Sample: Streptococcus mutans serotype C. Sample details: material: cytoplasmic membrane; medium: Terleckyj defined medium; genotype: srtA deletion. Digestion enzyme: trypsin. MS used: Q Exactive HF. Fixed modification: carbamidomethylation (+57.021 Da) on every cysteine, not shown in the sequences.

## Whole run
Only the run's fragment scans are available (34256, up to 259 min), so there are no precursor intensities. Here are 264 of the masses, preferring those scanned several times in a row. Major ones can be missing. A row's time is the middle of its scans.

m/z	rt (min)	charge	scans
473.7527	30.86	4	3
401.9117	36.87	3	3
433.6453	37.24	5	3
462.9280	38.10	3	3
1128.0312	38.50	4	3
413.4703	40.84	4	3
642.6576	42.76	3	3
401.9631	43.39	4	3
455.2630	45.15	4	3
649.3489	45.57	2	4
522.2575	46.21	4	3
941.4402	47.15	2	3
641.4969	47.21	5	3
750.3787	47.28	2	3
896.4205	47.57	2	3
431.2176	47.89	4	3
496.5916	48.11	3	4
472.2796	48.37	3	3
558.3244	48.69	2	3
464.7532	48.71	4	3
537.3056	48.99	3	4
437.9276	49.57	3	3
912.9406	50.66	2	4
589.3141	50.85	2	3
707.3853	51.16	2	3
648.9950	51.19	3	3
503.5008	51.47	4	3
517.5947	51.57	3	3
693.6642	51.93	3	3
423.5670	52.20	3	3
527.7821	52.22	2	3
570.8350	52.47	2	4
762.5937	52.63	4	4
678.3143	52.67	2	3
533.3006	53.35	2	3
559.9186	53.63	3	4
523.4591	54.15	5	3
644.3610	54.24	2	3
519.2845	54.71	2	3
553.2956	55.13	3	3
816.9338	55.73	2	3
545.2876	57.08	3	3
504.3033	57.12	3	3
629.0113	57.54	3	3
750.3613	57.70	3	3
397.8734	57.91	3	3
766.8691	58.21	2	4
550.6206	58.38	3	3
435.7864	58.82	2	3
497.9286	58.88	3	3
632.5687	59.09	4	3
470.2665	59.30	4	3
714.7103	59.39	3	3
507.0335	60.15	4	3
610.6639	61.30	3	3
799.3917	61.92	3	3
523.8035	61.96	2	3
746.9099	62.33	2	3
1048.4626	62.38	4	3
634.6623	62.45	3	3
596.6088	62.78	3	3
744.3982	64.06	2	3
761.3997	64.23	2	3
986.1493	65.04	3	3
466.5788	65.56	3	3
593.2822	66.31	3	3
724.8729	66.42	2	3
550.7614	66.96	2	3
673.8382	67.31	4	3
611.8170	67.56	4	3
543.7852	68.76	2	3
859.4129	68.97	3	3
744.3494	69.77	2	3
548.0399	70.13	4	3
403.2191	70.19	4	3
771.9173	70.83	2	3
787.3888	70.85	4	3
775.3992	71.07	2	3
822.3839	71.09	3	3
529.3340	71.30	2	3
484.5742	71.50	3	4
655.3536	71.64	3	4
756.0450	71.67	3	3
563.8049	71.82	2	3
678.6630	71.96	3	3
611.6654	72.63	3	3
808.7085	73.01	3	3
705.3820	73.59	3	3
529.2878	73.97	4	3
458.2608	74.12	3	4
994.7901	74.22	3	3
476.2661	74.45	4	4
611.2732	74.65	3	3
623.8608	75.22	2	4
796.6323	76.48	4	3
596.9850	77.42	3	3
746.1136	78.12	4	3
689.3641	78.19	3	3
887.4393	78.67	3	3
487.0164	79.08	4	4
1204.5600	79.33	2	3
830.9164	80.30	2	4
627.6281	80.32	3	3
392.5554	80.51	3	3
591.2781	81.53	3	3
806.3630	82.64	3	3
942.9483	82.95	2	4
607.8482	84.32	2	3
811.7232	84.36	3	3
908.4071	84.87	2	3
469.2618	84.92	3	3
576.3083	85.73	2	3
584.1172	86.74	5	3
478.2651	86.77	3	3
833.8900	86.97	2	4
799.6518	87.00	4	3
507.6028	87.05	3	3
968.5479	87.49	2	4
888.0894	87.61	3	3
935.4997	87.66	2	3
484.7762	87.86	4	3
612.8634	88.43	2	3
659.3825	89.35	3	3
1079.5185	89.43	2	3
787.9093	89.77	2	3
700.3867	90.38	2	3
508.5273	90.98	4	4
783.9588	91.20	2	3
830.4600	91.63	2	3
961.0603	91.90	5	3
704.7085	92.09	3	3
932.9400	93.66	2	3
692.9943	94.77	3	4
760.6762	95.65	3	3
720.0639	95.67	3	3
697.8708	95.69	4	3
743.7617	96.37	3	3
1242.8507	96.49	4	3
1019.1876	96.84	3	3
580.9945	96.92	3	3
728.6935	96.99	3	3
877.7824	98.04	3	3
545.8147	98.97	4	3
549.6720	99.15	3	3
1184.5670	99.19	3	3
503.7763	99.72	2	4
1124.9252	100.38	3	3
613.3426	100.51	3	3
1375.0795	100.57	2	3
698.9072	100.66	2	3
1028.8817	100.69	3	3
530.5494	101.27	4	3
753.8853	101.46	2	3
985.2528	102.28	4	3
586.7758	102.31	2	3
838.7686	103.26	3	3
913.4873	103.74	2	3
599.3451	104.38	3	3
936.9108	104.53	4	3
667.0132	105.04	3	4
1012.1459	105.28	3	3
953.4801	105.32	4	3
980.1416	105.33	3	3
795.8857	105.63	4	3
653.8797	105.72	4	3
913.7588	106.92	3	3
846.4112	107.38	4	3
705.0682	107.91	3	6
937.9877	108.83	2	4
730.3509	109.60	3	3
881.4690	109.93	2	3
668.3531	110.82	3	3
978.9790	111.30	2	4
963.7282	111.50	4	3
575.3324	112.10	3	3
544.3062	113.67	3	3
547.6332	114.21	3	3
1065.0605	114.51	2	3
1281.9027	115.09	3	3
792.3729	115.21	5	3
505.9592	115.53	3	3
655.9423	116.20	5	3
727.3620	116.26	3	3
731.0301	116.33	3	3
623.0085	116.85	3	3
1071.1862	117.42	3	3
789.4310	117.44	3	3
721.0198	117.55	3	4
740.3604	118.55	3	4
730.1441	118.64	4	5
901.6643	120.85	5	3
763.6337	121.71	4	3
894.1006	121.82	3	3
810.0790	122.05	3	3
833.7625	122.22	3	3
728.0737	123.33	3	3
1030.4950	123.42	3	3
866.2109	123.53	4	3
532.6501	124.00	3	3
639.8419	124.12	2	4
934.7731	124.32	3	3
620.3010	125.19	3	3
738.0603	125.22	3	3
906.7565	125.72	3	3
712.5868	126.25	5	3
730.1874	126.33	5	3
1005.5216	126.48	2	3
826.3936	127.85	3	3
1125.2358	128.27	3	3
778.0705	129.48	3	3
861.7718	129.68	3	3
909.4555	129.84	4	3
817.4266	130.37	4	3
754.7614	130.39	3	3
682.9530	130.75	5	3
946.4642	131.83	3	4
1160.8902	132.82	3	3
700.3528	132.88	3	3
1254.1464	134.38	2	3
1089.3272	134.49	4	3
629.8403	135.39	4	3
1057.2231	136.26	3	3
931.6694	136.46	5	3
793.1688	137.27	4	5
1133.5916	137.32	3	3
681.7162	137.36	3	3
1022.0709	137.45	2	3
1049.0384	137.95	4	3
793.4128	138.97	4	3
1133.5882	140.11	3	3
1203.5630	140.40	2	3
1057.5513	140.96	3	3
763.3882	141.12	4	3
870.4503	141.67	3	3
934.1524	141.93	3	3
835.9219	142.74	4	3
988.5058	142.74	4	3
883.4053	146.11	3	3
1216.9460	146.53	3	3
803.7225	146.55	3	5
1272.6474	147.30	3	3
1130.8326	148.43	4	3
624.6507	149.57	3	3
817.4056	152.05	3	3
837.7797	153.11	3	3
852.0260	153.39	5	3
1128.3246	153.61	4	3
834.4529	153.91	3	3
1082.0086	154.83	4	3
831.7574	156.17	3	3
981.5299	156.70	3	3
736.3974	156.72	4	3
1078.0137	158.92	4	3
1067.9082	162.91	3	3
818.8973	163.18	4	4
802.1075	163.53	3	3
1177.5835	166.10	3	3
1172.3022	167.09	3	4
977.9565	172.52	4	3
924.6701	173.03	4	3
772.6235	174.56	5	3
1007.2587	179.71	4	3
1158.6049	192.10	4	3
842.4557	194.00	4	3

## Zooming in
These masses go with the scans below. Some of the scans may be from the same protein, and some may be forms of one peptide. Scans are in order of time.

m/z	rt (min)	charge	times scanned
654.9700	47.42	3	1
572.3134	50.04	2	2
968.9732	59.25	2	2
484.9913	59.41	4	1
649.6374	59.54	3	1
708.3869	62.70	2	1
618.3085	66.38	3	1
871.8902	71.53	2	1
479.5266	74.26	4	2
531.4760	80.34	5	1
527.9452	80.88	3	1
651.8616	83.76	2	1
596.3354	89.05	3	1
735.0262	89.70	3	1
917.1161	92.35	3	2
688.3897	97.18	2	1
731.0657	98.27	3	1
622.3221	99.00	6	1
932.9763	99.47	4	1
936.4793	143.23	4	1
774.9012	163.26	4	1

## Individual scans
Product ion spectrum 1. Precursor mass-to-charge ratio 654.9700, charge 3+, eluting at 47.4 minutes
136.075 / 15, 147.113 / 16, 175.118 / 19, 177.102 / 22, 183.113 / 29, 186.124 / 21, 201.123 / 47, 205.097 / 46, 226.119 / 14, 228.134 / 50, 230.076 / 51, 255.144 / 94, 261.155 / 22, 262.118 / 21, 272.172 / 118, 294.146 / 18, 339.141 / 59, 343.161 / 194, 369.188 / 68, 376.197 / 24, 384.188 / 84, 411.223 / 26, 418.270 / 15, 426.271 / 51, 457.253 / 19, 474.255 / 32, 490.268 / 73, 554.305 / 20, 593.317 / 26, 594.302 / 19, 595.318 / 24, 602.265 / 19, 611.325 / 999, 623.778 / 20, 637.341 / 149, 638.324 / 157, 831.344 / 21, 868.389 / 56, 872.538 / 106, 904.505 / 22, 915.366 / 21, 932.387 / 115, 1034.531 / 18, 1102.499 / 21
Fragment annotation:
y1 147.11
b2 228.13
y2 261.16
b3 343.16
y5 602.27
y12++ 623.78
y7 831.34
y16++ 868.39
y8-NH3 915.37
y8 932.39
y10 1102.50
Interpretation: INDIFNGSGITNDM[+15.9949]GHNK (0.99)

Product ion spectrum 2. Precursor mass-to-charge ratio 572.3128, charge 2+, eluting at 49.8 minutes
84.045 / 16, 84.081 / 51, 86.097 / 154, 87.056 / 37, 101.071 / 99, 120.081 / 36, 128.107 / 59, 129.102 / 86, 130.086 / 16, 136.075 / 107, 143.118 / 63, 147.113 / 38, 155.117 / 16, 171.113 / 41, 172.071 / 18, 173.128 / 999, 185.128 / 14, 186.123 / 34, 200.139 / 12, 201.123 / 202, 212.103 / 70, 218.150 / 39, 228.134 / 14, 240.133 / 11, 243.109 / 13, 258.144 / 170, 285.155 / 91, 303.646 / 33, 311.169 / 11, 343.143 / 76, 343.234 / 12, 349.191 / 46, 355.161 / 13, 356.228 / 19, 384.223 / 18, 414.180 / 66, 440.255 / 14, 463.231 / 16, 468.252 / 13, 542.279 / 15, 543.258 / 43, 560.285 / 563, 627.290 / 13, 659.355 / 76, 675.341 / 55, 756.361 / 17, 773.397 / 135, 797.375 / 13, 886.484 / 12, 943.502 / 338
Fragment annotation:
K-NH3 immonium 84.08
L/I immonium 86.10
N immonium 87.06
y1-H2O 129.10
y1-NH3 130.09
GL-CO internal 143.12
y1 147.11
GL internal 171.11
a2 173.13
y2-H2O 200.14
b2 201.12
PN internal 212.10
y2 218.15
LN internal 228.13
b3-H2O 240.13
b3 258.14
GLN internal 285.16
NVP internal 311.17
PNM internal 343.14
y3 349.19
VGLN internal 384.22
PNMA internal 414.18
y4 463.23
y5-NH3 543.26
y5 560.29
y6 659.36
y7 773.40
y8 886.48
y9 943.50
Interpretation: TVGLNVPNMAK (0.99)

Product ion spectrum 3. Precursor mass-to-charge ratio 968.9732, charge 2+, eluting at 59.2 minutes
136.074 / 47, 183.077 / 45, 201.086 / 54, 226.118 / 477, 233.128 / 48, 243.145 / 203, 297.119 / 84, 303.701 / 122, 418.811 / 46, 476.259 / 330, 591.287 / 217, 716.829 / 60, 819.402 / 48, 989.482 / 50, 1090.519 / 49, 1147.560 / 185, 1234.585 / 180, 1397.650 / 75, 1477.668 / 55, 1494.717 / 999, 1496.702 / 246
Fragment annotation:
Y immonium 136.07
b2-H2O 183.08
b2 201.09
NK internal 243.15
b3-H2O 297.12
y4 476.26
y5 591.29
y7 819.40
y11 1147.56
y12 1234.59
y13 1397.65
y14-NH3 1477.67
y14 1494.72
Interpretation: EANKPYSGTAVIDDFGPR (0.90)

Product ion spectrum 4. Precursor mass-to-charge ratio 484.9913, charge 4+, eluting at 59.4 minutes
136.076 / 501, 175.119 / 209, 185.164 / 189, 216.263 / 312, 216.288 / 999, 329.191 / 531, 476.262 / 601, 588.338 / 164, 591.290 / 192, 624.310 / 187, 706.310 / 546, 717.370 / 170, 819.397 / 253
The same neutral mass as scan 3, in a different charge state and at about the same time. Recurring here: that scan's y4, y5 and y7.
Fragment annotation:
Y immonium 136.08
y1 175.12
y3 329.19
y4 476.26
y5 591.29
y6 706.31
y7 819.40
Interpretation: EANKPYSGTAVIDDFGPR (0.90)

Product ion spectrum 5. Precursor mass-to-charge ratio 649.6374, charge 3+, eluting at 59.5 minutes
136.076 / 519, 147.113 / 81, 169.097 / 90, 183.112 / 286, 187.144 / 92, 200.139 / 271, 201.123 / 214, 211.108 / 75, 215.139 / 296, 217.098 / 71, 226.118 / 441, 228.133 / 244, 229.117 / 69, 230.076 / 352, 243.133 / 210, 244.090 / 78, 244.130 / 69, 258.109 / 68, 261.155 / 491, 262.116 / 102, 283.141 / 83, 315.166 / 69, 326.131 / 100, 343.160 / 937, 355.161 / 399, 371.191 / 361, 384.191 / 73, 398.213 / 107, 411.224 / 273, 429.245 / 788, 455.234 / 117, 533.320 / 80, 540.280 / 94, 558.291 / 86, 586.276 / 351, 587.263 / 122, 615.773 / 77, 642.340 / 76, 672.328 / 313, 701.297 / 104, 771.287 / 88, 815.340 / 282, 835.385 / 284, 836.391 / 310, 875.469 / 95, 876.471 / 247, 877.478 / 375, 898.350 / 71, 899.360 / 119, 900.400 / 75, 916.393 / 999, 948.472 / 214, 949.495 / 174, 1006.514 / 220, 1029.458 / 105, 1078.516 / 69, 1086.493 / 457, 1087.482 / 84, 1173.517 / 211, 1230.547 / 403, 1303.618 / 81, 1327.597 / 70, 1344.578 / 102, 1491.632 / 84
Relative to scan 1, this peptide measures about 16.00 Da lighter. The peaks in common include scan 1's b2, b3, y1 and y2. Moved by the same mass, divided by the ion's charge: that scan's y5 to 586.28, y7 to 815.34, y8 to 916.39, y10 to 1086.49, y12++ to 615.77.
Fragment annotation:
y1 147.11
IT-CO internal 187.14
a2 200.14
DI-CO internal 201.12
b2-NH3 211.11
IT internal 215.14
b2 228.13
DI internal 229.12
ND internal 230.08
y2-NH3 244.13
y2 261.16
FN internal 262.12
a3 315.17
b3-NH3 326.13
b3 343.16
y3 398.21
y4 455.23
y5 586.28
y11++ 587.26
y12++ 615.77
y6 701.30
y7 815.34
y8-NH3 899.36
y8 916.39
y9 1029.46
y10 1086.49
y11 1173.52
y12 1230.55
y13 1344.58
Interpretation: INDIFNGSGITNDMGHNK (0.99)

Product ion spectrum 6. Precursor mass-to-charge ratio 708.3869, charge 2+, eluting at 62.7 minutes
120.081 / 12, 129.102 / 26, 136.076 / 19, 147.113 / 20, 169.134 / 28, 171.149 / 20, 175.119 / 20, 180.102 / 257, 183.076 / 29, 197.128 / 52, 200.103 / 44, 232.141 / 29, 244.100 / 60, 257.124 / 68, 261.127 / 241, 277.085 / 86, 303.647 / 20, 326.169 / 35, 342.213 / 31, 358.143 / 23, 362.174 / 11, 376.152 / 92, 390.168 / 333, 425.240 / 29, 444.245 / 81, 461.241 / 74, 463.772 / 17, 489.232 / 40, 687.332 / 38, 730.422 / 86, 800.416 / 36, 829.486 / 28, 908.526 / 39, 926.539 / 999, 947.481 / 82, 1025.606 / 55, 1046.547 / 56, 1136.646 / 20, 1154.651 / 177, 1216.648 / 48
Fragment annotation:
F immonium 120.08
y1-H2O 129.10
y1 147.11
b2-NH3 183.08
b2 200.10
b3 257.12
y4 444.25
y6 687.33
y7 800.42
y8 947.48
y9 1046.55
y11 1216.65
Interpretation: AQGLVFINEPEAK (0.90)
Looks chimeric with: IM[+15.9949]EVPVGQSLIGR/2 at m/z 707.89, with y1 175.12, y2 232.14, b2 261.13, b3 390.17, y7 730.42, y8 829.49, y9 926.54, y10 1025.61, y11 1154.65

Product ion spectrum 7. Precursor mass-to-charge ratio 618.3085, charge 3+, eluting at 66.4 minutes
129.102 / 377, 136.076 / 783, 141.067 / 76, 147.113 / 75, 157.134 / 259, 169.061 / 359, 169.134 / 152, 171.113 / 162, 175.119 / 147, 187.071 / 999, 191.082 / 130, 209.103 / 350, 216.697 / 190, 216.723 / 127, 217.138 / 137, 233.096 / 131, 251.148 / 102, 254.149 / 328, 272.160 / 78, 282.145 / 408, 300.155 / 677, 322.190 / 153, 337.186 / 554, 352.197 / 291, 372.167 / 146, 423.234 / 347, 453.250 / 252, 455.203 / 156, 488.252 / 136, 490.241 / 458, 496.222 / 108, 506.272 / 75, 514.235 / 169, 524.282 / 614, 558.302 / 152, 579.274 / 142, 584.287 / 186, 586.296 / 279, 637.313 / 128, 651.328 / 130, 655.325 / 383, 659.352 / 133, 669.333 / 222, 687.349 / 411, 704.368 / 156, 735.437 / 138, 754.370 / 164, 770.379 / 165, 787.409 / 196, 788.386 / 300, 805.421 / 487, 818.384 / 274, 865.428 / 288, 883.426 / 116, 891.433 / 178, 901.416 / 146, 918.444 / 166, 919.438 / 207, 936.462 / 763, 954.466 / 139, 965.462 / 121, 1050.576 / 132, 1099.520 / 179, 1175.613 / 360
Fragment annotation:
Y immonium 136.08
b2 171.11
y1 175.12
y4 488.25
y8 965.46
y10 1175.61
Interpretation: IGACYIPIDSKFPESR (0.40)

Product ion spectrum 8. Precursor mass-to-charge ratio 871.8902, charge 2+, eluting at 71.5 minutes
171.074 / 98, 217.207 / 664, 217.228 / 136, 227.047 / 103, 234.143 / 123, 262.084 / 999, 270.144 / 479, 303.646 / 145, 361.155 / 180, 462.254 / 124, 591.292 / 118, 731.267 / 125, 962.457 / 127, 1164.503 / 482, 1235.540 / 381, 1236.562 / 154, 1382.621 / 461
Fragment annotation:
y2 234.14
b2 262.08
b3 361.16
y4 462.25
y5 591.29
y8 962.46
y10 1164.50
y11 1235.54
y12 1382.62
Interpretation: TCVFASDEEIEDISK (0.99)

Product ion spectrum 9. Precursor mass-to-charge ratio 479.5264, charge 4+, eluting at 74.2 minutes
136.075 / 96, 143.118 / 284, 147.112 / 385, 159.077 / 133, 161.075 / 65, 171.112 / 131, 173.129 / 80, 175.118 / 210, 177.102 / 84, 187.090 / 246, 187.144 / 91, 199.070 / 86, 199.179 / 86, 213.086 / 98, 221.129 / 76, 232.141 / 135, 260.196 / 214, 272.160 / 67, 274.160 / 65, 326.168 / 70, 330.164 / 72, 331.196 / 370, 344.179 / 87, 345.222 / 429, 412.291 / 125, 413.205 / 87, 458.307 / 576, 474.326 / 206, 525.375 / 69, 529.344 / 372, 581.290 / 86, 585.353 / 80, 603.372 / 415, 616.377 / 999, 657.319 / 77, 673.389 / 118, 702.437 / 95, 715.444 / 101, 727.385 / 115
Fragment annotation:
y1 147.11
y3++ 187.14
y2 260.20
b4 412.29
b5 525.38
y6 727.39
Interpretation: KGILLTGSTGFLGCHLLK (0.90)

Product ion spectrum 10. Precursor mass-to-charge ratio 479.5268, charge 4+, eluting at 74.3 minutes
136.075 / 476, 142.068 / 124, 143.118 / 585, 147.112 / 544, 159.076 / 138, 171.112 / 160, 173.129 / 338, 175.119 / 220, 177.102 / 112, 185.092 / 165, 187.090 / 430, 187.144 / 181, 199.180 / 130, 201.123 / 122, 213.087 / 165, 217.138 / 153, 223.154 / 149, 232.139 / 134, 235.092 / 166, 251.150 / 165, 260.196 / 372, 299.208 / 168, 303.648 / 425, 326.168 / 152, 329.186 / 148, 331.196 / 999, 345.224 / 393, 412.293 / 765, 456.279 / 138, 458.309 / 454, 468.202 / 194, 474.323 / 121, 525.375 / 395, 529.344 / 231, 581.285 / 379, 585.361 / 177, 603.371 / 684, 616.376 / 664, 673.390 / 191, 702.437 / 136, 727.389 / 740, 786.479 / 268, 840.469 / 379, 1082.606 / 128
The same precursor as scan 9 and at about the same time. Shared peaks include scan 9's b4, b5, y1, y2, y3++ and y6.
Fragment annotation:
y1 147.11
y3++ 187.14
y2 260.20
b3 299.21
b4 412.29
LGCH internal 468.20
b5 525.38
y6 727.39
y7 840.47
Interpretation: KGILLTGSTGFLGCHLLK (0.90)

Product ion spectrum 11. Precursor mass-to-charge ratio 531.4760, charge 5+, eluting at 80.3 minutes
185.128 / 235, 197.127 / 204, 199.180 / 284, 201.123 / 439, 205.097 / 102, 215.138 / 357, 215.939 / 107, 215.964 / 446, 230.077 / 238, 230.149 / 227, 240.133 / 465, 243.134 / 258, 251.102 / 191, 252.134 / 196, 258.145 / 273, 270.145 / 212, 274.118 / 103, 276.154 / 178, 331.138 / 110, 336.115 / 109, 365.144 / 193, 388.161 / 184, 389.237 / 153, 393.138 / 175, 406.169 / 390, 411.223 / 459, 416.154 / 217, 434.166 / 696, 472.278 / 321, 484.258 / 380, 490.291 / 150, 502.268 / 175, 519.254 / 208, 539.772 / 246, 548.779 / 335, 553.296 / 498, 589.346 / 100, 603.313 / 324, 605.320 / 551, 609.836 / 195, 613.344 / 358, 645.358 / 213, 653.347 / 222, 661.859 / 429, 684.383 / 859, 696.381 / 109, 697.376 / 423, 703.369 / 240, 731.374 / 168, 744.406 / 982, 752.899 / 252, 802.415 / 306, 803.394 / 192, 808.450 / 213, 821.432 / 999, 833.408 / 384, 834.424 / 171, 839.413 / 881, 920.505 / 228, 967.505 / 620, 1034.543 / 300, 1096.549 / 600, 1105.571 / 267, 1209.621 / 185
Fragment annotation: no assignments
Interpretation: unassigned
Several fragments fit a peptide of similar m/z: TKELMQALIEKGEYTLEK/4 at m/z 531.79, with b2 230.15, y2 276.15, y3 389.24, b4 472.28, y4 490.29, b5 603.31, y5 653.35, b6 731.37, b7 802.42, y7 839.41, y8 967.51, y9 1096.55

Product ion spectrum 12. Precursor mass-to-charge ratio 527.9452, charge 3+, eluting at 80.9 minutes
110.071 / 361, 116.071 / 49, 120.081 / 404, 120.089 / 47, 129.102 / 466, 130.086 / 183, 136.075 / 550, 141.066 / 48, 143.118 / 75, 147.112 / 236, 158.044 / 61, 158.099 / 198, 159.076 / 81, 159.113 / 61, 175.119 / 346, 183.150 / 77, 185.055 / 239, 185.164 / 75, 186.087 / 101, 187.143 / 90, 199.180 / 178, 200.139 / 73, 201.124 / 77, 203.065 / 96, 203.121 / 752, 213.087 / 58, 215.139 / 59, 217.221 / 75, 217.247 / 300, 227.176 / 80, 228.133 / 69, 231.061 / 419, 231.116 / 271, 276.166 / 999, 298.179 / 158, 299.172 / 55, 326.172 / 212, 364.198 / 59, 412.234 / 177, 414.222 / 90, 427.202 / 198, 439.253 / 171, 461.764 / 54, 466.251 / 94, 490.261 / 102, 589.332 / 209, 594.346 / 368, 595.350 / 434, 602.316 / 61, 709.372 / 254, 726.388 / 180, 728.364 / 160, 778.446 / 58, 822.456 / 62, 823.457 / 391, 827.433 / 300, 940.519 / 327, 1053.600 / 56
Fragment annotation: no assignments
Interpretation: unknown

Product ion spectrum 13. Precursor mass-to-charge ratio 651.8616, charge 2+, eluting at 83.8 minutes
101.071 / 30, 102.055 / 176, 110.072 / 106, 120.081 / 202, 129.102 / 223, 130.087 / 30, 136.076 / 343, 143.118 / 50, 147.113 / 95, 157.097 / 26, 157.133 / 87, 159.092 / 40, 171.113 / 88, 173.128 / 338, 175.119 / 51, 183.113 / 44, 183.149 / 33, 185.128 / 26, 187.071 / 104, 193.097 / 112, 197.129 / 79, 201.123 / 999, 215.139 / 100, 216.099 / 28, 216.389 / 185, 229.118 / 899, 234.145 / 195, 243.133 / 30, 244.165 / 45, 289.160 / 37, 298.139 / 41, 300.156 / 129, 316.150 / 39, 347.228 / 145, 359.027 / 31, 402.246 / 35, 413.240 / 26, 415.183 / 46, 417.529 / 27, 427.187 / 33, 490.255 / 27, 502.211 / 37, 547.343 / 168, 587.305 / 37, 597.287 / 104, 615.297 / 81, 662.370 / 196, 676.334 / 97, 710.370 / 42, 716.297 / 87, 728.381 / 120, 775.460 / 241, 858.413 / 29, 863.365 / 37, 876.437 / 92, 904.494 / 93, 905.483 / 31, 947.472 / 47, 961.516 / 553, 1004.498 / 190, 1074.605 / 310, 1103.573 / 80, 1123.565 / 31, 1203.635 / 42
Fragment annotation:
E immonium 102.06
y1-H2O 129.10
y1-NH3 130.09
LG-CO internal 143.12
y1 147.11
LG internal 171.11
GE internal 187.07
a2 201.12
EL-CO internal 215.14
b2 229.12
y2 234.15
EL internal 243.13
IDS-H2O internal 298.14
ELG internal 300.16
IDS internal 316.15
y3 347.23
LGEI internal 413.24
GEID internal 415.18
y5 547.34
y6 662.37
y7 775.46
y8 904.49
y9 961.52
y10 1074.61
y11 1203.64
Interpretation: VELGEIDSIISK (0.99)

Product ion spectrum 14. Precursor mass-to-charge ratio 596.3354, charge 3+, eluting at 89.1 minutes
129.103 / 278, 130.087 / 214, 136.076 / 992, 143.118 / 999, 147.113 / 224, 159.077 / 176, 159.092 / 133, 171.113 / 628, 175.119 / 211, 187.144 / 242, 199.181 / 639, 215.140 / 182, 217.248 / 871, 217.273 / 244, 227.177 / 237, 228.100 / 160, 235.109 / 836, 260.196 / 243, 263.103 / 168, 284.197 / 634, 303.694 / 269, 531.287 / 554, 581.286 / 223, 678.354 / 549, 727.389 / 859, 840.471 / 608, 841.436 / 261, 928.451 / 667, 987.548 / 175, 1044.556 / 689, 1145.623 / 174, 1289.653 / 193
Compared with scan 9, this peptide measures about 128.09 Da lighter. Shared peaks include that scan's y1, y2, y3++ and y6. Shifted by that mass: that scan's b4 to 284.20 (b3 here).
Fragment annotation:
y1-H2O 129.10
y1-NH3 130.09
a2 143.12
y1 147.11
TG internal 159.08
b2 171.11
y3++ 187.14
IL-CO internal 199.18
LT internal 215.14
IL internal 227.18
y2 260.20
b3 284.20
y6 727.39
y7 840.47
y8 987.55
y9 1044.56
y10 1145.62
y12 1289.65
Interpretation: GILLTGSTGFLGCHLLK (0.99)

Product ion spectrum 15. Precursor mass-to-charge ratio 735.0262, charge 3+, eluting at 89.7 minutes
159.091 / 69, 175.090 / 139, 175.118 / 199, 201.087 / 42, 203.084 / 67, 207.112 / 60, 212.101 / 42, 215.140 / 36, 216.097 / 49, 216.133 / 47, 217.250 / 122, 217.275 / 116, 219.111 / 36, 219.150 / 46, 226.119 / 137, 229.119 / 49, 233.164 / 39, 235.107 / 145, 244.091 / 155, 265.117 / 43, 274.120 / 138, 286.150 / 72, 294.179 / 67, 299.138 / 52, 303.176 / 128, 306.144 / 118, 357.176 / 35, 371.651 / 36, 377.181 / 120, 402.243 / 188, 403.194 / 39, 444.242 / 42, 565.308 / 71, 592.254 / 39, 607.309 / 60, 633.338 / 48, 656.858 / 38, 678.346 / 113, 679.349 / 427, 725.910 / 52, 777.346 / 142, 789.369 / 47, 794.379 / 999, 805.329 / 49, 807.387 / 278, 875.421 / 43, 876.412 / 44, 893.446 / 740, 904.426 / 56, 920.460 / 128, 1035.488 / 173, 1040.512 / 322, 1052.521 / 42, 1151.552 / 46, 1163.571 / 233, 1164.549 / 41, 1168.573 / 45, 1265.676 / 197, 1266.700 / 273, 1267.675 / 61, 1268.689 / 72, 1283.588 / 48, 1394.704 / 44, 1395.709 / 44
Fragment annotation:
y1 175.12
AE internal 201.09
YA-CO internal 207.11
DQ-CO internal 216.10
b2 216.13
VE internal 229.12
YA internal 235.11
DQ internal 244.09
y2-NH3 286.15
y2 303.18
LDQ internal 357.18
NYV internal 377.18
y3 402.24
b4 444.24
y4 565.31
b5 607.31
b6 678.35
y5 679.35
y6-NH3 777.35
b7-H2O 789.37
y6 794.38
b7 807.39
y7-H2O 875.42
y7-NH3 876.41
y7 893.45
b8 920.46
b9 1035.49
y8 1040.51
y9-NH3 1151.55
b10 1163.57
y9 1168.57
y10 1283.59
Interpretation: SKVEYAELDQFVDNYVQR (0.99)

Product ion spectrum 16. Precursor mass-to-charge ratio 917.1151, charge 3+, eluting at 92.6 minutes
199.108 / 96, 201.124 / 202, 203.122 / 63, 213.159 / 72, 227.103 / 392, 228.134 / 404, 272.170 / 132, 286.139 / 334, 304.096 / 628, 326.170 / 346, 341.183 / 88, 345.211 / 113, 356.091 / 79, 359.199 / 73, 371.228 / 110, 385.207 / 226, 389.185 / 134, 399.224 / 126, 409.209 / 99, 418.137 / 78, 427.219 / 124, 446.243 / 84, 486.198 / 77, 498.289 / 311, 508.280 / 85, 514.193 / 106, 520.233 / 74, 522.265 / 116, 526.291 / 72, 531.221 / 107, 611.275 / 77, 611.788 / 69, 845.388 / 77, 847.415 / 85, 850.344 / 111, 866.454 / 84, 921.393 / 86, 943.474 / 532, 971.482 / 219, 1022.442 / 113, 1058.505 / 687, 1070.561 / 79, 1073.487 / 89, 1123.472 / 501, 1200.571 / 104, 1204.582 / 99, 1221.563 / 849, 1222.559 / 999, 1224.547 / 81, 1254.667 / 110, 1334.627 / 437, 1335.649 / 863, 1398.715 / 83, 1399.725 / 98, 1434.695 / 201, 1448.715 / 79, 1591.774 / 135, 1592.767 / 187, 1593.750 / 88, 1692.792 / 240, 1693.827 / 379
Fragment annotation:
b2 228.13
y3 345.21
y8 971.48
y9 1070.56
b11-H2O 1204.58
b11 1222.56
y11 1254.67
y13 1398.72
y13 13C 1399.73
Interpretation: INYTLNSSTNNEGSALVNLFHDPTK (0.90)

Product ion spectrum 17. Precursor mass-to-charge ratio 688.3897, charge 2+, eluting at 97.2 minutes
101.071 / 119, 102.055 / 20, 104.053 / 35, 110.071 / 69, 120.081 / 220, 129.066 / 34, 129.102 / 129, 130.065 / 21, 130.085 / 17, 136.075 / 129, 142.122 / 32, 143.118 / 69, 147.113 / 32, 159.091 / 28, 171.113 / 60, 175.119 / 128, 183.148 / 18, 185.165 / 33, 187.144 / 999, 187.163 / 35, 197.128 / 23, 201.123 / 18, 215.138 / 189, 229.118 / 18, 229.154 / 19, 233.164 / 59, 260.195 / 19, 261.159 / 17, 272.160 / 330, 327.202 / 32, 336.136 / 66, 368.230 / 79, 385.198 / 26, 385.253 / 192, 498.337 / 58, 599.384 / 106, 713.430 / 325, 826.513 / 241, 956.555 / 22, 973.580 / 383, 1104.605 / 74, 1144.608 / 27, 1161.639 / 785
Fragment annotation:
M immonium 104.05
F immonium 120.08
IG-CO internal 143.12
IG internal 171.11
y1 175.12
a2 187.14
b2-H2O 197.13
b2 215.14
FI-CO internal 233.16
FI internal 261.16
b3 272.16
GMF internal 336.14
y3-NH3 368.23
y3 385.25
y4 498.34
y5 599.38
y6 713.43
y7 826.51
y8-NH3 956.56
y8 973.58
y10-NH3 1144.61
y10 1161.64
Interpretation: TIGMFINTLPIR (0.99)

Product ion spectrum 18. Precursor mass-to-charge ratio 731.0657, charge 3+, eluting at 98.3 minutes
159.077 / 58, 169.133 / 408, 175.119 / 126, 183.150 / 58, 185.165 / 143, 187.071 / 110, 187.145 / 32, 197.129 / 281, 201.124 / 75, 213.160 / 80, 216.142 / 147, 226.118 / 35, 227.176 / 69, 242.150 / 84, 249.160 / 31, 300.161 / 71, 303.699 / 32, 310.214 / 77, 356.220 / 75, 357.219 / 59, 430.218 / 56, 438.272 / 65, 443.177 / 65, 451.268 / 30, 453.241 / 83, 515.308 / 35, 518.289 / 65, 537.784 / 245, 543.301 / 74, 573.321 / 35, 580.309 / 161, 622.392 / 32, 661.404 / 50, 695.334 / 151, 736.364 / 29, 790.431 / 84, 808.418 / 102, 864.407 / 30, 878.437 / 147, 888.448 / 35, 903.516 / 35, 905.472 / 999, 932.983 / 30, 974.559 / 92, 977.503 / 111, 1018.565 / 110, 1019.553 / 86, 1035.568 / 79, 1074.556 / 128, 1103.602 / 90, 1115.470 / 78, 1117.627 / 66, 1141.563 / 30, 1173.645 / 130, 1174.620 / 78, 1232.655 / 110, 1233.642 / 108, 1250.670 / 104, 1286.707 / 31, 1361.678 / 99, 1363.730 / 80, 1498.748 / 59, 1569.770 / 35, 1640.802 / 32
Fragment annotation:
a2 169.13
y1 175.12
VL-CO internal 185.17
b2 197.13
VL internal 213.16
LQ internal 242.15
b3 310.21
b4 438.27
y3 451.27
y7++ 453.24
b10++ 537.78
y4 580.31
b6 622.39
y5 695.33
y6 808.42
y7-NH3 888.45
y7 905.47
y16-NH3++ 932.98
y8 1018.57
b10 1074.56
y9 1117.63
b11 1173.65
y10 1232.66
b12 1286.71
y11 1361.68
y12 1498.75
y13 1569.77
Interpretation: PVLQIAAHEDVIPLDELYR (0.99)

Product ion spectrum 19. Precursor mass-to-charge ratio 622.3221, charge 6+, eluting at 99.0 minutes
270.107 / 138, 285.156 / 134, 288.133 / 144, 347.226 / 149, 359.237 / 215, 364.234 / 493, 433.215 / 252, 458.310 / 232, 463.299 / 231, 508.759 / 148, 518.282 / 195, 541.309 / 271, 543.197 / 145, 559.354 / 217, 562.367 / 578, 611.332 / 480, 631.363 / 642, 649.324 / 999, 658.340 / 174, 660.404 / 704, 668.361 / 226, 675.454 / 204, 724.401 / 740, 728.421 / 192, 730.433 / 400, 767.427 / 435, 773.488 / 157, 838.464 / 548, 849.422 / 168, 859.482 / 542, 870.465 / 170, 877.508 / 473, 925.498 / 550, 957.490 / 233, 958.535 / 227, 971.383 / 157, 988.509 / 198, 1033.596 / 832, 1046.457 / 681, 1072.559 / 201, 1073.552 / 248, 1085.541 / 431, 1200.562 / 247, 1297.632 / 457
Fragment annotation:
PDG internal 270.11
y3 347.23
b3 364.23
y13+++ 433.22
b4 463.30
y5 541.31
PDGASD internal 543.20
b5 562.37
y13++ 649.32
b6 675.45
b8-H2O 859.48
y8 870.47
b8 877.51
y9 957.49
b10 1033.60
y11 1085.54
y12 1200.56
y13 1297.63
Interpretation: IHLVVLDSVGIGAAPDANNFSNAGVPDGASDTLGHISK (0.90)

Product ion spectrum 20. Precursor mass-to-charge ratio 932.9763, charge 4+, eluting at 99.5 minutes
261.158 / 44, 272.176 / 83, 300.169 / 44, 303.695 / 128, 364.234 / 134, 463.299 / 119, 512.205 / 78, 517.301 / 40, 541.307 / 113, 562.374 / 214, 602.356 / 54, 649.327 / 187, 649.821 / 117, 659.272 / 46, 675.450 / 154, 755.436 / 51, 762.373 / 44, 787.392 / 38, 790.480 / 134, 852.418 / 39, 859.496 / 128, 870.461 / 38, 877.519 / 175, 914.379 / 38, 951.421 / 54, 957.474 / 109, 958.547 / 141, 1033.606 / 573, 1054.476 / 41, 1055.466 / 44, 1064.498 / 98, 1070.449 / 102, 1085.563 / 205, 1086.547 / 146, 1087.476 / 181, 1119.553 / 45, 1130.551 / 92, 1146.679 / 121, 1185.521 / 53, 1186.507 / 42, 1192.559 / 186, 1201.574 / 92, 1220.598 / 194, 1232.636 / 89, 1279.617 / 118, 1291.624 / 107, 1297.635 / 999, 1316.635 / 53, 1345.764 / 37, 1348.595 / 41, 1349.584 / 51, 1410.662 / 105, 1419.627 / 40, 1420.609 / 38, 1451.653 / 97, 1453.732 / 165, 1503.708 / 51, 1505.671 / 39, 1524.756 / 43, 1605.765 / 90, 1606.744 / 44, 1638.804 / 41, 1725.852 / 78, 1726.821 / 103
Same neutral mass as scan 19, at another charge and at about the same time. Shared peaks include that scan's b6, b8, b10, y5, y8, y11, y13 and y13++.
Fragment annotation:
b3 364.23
b4 463.30
PDANN internal 512.21
b10++ 517.30
y5 541.31
b5 562.37
b12++ 602.36
y13++ 649.33
b6 675.45
y7 755.44
b7 790.48
b8-H2O 859.50
y8 870.46
b8 877.52
b10 1033.61
y11 1085.56
b11 1146.68
y24++ 1192.56
y13-H2O 1279.62
y13 1297.64
b14 1345.76
y15 1453.73
y16 1524.76
y17 1638.80
y18 1725.85
Interpretation: IHLVVLDSVGIGAAPDANNFSNAGVPDGASDTLGHISK (0.99)

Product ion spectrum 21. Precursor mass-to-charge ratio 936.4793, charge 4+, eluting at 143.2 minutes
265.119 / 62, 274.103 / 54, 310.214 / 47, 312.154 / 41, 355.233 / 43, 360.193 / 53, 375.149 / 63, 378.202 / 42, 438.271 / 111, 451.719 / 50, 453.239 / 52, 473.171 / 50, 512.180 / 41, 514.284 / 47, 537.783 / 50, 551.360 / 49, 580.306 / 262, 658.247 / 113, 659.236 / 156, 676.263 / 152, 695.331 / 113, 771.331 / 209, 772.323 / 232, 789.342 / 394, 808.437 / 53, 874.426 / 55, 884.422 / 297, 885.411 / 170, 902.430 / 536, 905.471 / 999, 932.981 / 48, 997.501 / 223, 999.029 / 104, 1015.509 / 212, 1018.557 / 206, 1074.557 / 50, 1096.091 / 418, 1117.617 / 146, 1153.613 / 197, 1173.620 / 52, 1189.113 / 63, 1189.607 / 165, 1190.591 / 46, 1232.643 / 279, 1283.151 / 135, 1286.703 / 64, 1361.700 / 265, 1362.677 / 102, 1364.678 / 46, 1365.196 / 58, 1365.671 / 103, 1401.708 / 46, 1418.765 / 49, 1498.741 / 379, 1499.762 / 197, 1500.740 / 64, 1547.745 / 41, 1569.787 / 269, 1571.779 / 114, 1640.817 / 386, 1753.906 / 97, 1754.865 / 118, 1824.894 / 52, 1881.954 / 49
Against scan 18, the neutral mass is about 1551.71 Da heavier. Recurring here: that scan's y7, y7++, y8, y9, y10, y11, y12 and y13.
Fragment annotation:
YT internal 265.12
SAD internal 274.10
DPV internal 312.15
LQI internal 355.23
IYT-H2O internal 360.19
TSAD internal 375.15
IYT internal 378.20
PVLQ internal 438.27
y7++ 453.24
b4-NH3 473.17
y4 580.31
b6-H2O 658.25
b6-NH3 659.24
b6 676.26
y5 695.33
b7-H2O 771.33
b7-NH3 772.32
b7 789.34
a8 874.43
b8-H2O 884.42
b8-NH3 885.41
b8 902.43
y7 905.47
y16-NH3++ 932.98
b9-H2O 997.50
b9 1015.51
y8 1018.56
y19++ 1096.09
y9 1117.62
y20++ 1153.61
y21++ 1189.11
y21++ 13C 1189.61
y10 1232.64
y23++ 1283.15
y11 1361.70
y24++ 1364.68
y12 1498.74
y13 1569.79
y14 1640.82
y15 1753.91
y16 1881.95
Interpretation: QMETGELIIYTSADPVLQIAAHEDVIPLDELYR (0.99)

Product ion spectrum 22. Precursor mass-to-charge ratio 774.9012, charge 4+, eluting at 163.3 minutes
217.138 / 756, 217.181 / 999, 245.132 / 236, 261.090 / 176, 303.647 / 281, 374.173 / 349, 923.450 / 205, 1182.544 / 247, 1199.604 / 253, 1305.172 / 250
Fragment annotation:
a2 217.14
b2 245.13
b3 374.17
y21++ 1305.17
Interpretation: MLENQDYQFDHLVEQLKKINPQLPR (0.30)

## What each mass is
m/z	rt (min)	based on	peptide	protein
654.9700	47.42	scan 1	INDIFNGSGITNDM[+15.9949]GHNK	deoB
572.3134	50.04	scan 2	TVGLNVPNMAK	deoB
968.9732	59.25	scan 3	EANKPYSGTAVIDDFGPR	deoB
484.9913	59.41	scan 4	EANKPYSGTAVIDDFGPR	deoB
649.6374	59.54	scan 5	INDIFNGSGITNDMGHNK	deoB
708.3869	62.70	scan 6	AQGLVFINEPEAK	gbpC
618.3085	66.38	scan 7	IGACYIPIDSKFPESR (only a guess)	bacD, if the peptide is right
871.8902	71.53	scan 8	TCVFASDEEIEDISK	bacD
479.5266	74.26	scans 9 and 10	KGILLTGSTGFLGCHLLK	bacD
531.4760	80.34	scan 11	not assigned	-
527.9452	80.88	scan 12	not assigned	-
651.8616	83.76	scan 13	VELGEIDSIISK	bacD
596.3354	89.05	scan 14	GILLTGSTGFLGCHLLK	bacD
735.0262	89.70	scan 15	SKVEYAELDQFVDNYVQR	bacD
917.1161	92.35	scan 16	INYTLNSSTNNEGSALVNLFHDPTK	gbpC
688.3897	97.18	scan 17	TIGMFINTLPIR	bacD
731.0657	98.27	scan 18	PVLQIAAHEDVIPLDELYR	deoB
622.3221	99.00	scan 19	IHLVVLDSVGIGAAPDANNFSNAGVPDGASDTLGHISK	deoB
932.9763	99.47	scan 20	IHLVVLDSVGIGAAPDANNFSNAGVPDGASDTLGHISK	deoB
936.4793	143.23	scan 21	QMETGELIIYTSADPVLQIAAHEDVIPLDELYR	deoB
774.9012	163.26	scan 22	MLENQDYQFDHLVEQLKKINPQLPR (only a guess)	bacD, if the peptide is right

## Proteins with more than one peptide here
- Scans 1, 2, 3, 4, 5, 18, 19, 20 and 21: 6 peptides of Phosphopentomutase (deoB, Q8DTU0). These scans cover residues 7-55, 134-184 and 250-267 of its 403 residues.
- Scans 6 and 16: 2 peptides of Glucan-binding protein C (gbpC, Q5R1R2). These scans cover residues 184-196 and 277-301 of its 583 residues.
- Scans 8, 9, 10, 13, 14, 15 and 17: 6 peptides of Bacitracin synthetase (bacD, Q8DTJ8). These scans cover residues 359-370, 538-555, 705-719, 896-907 and 1098-1115 of its 1455 residues. Scans 7 and 22 may belong here too.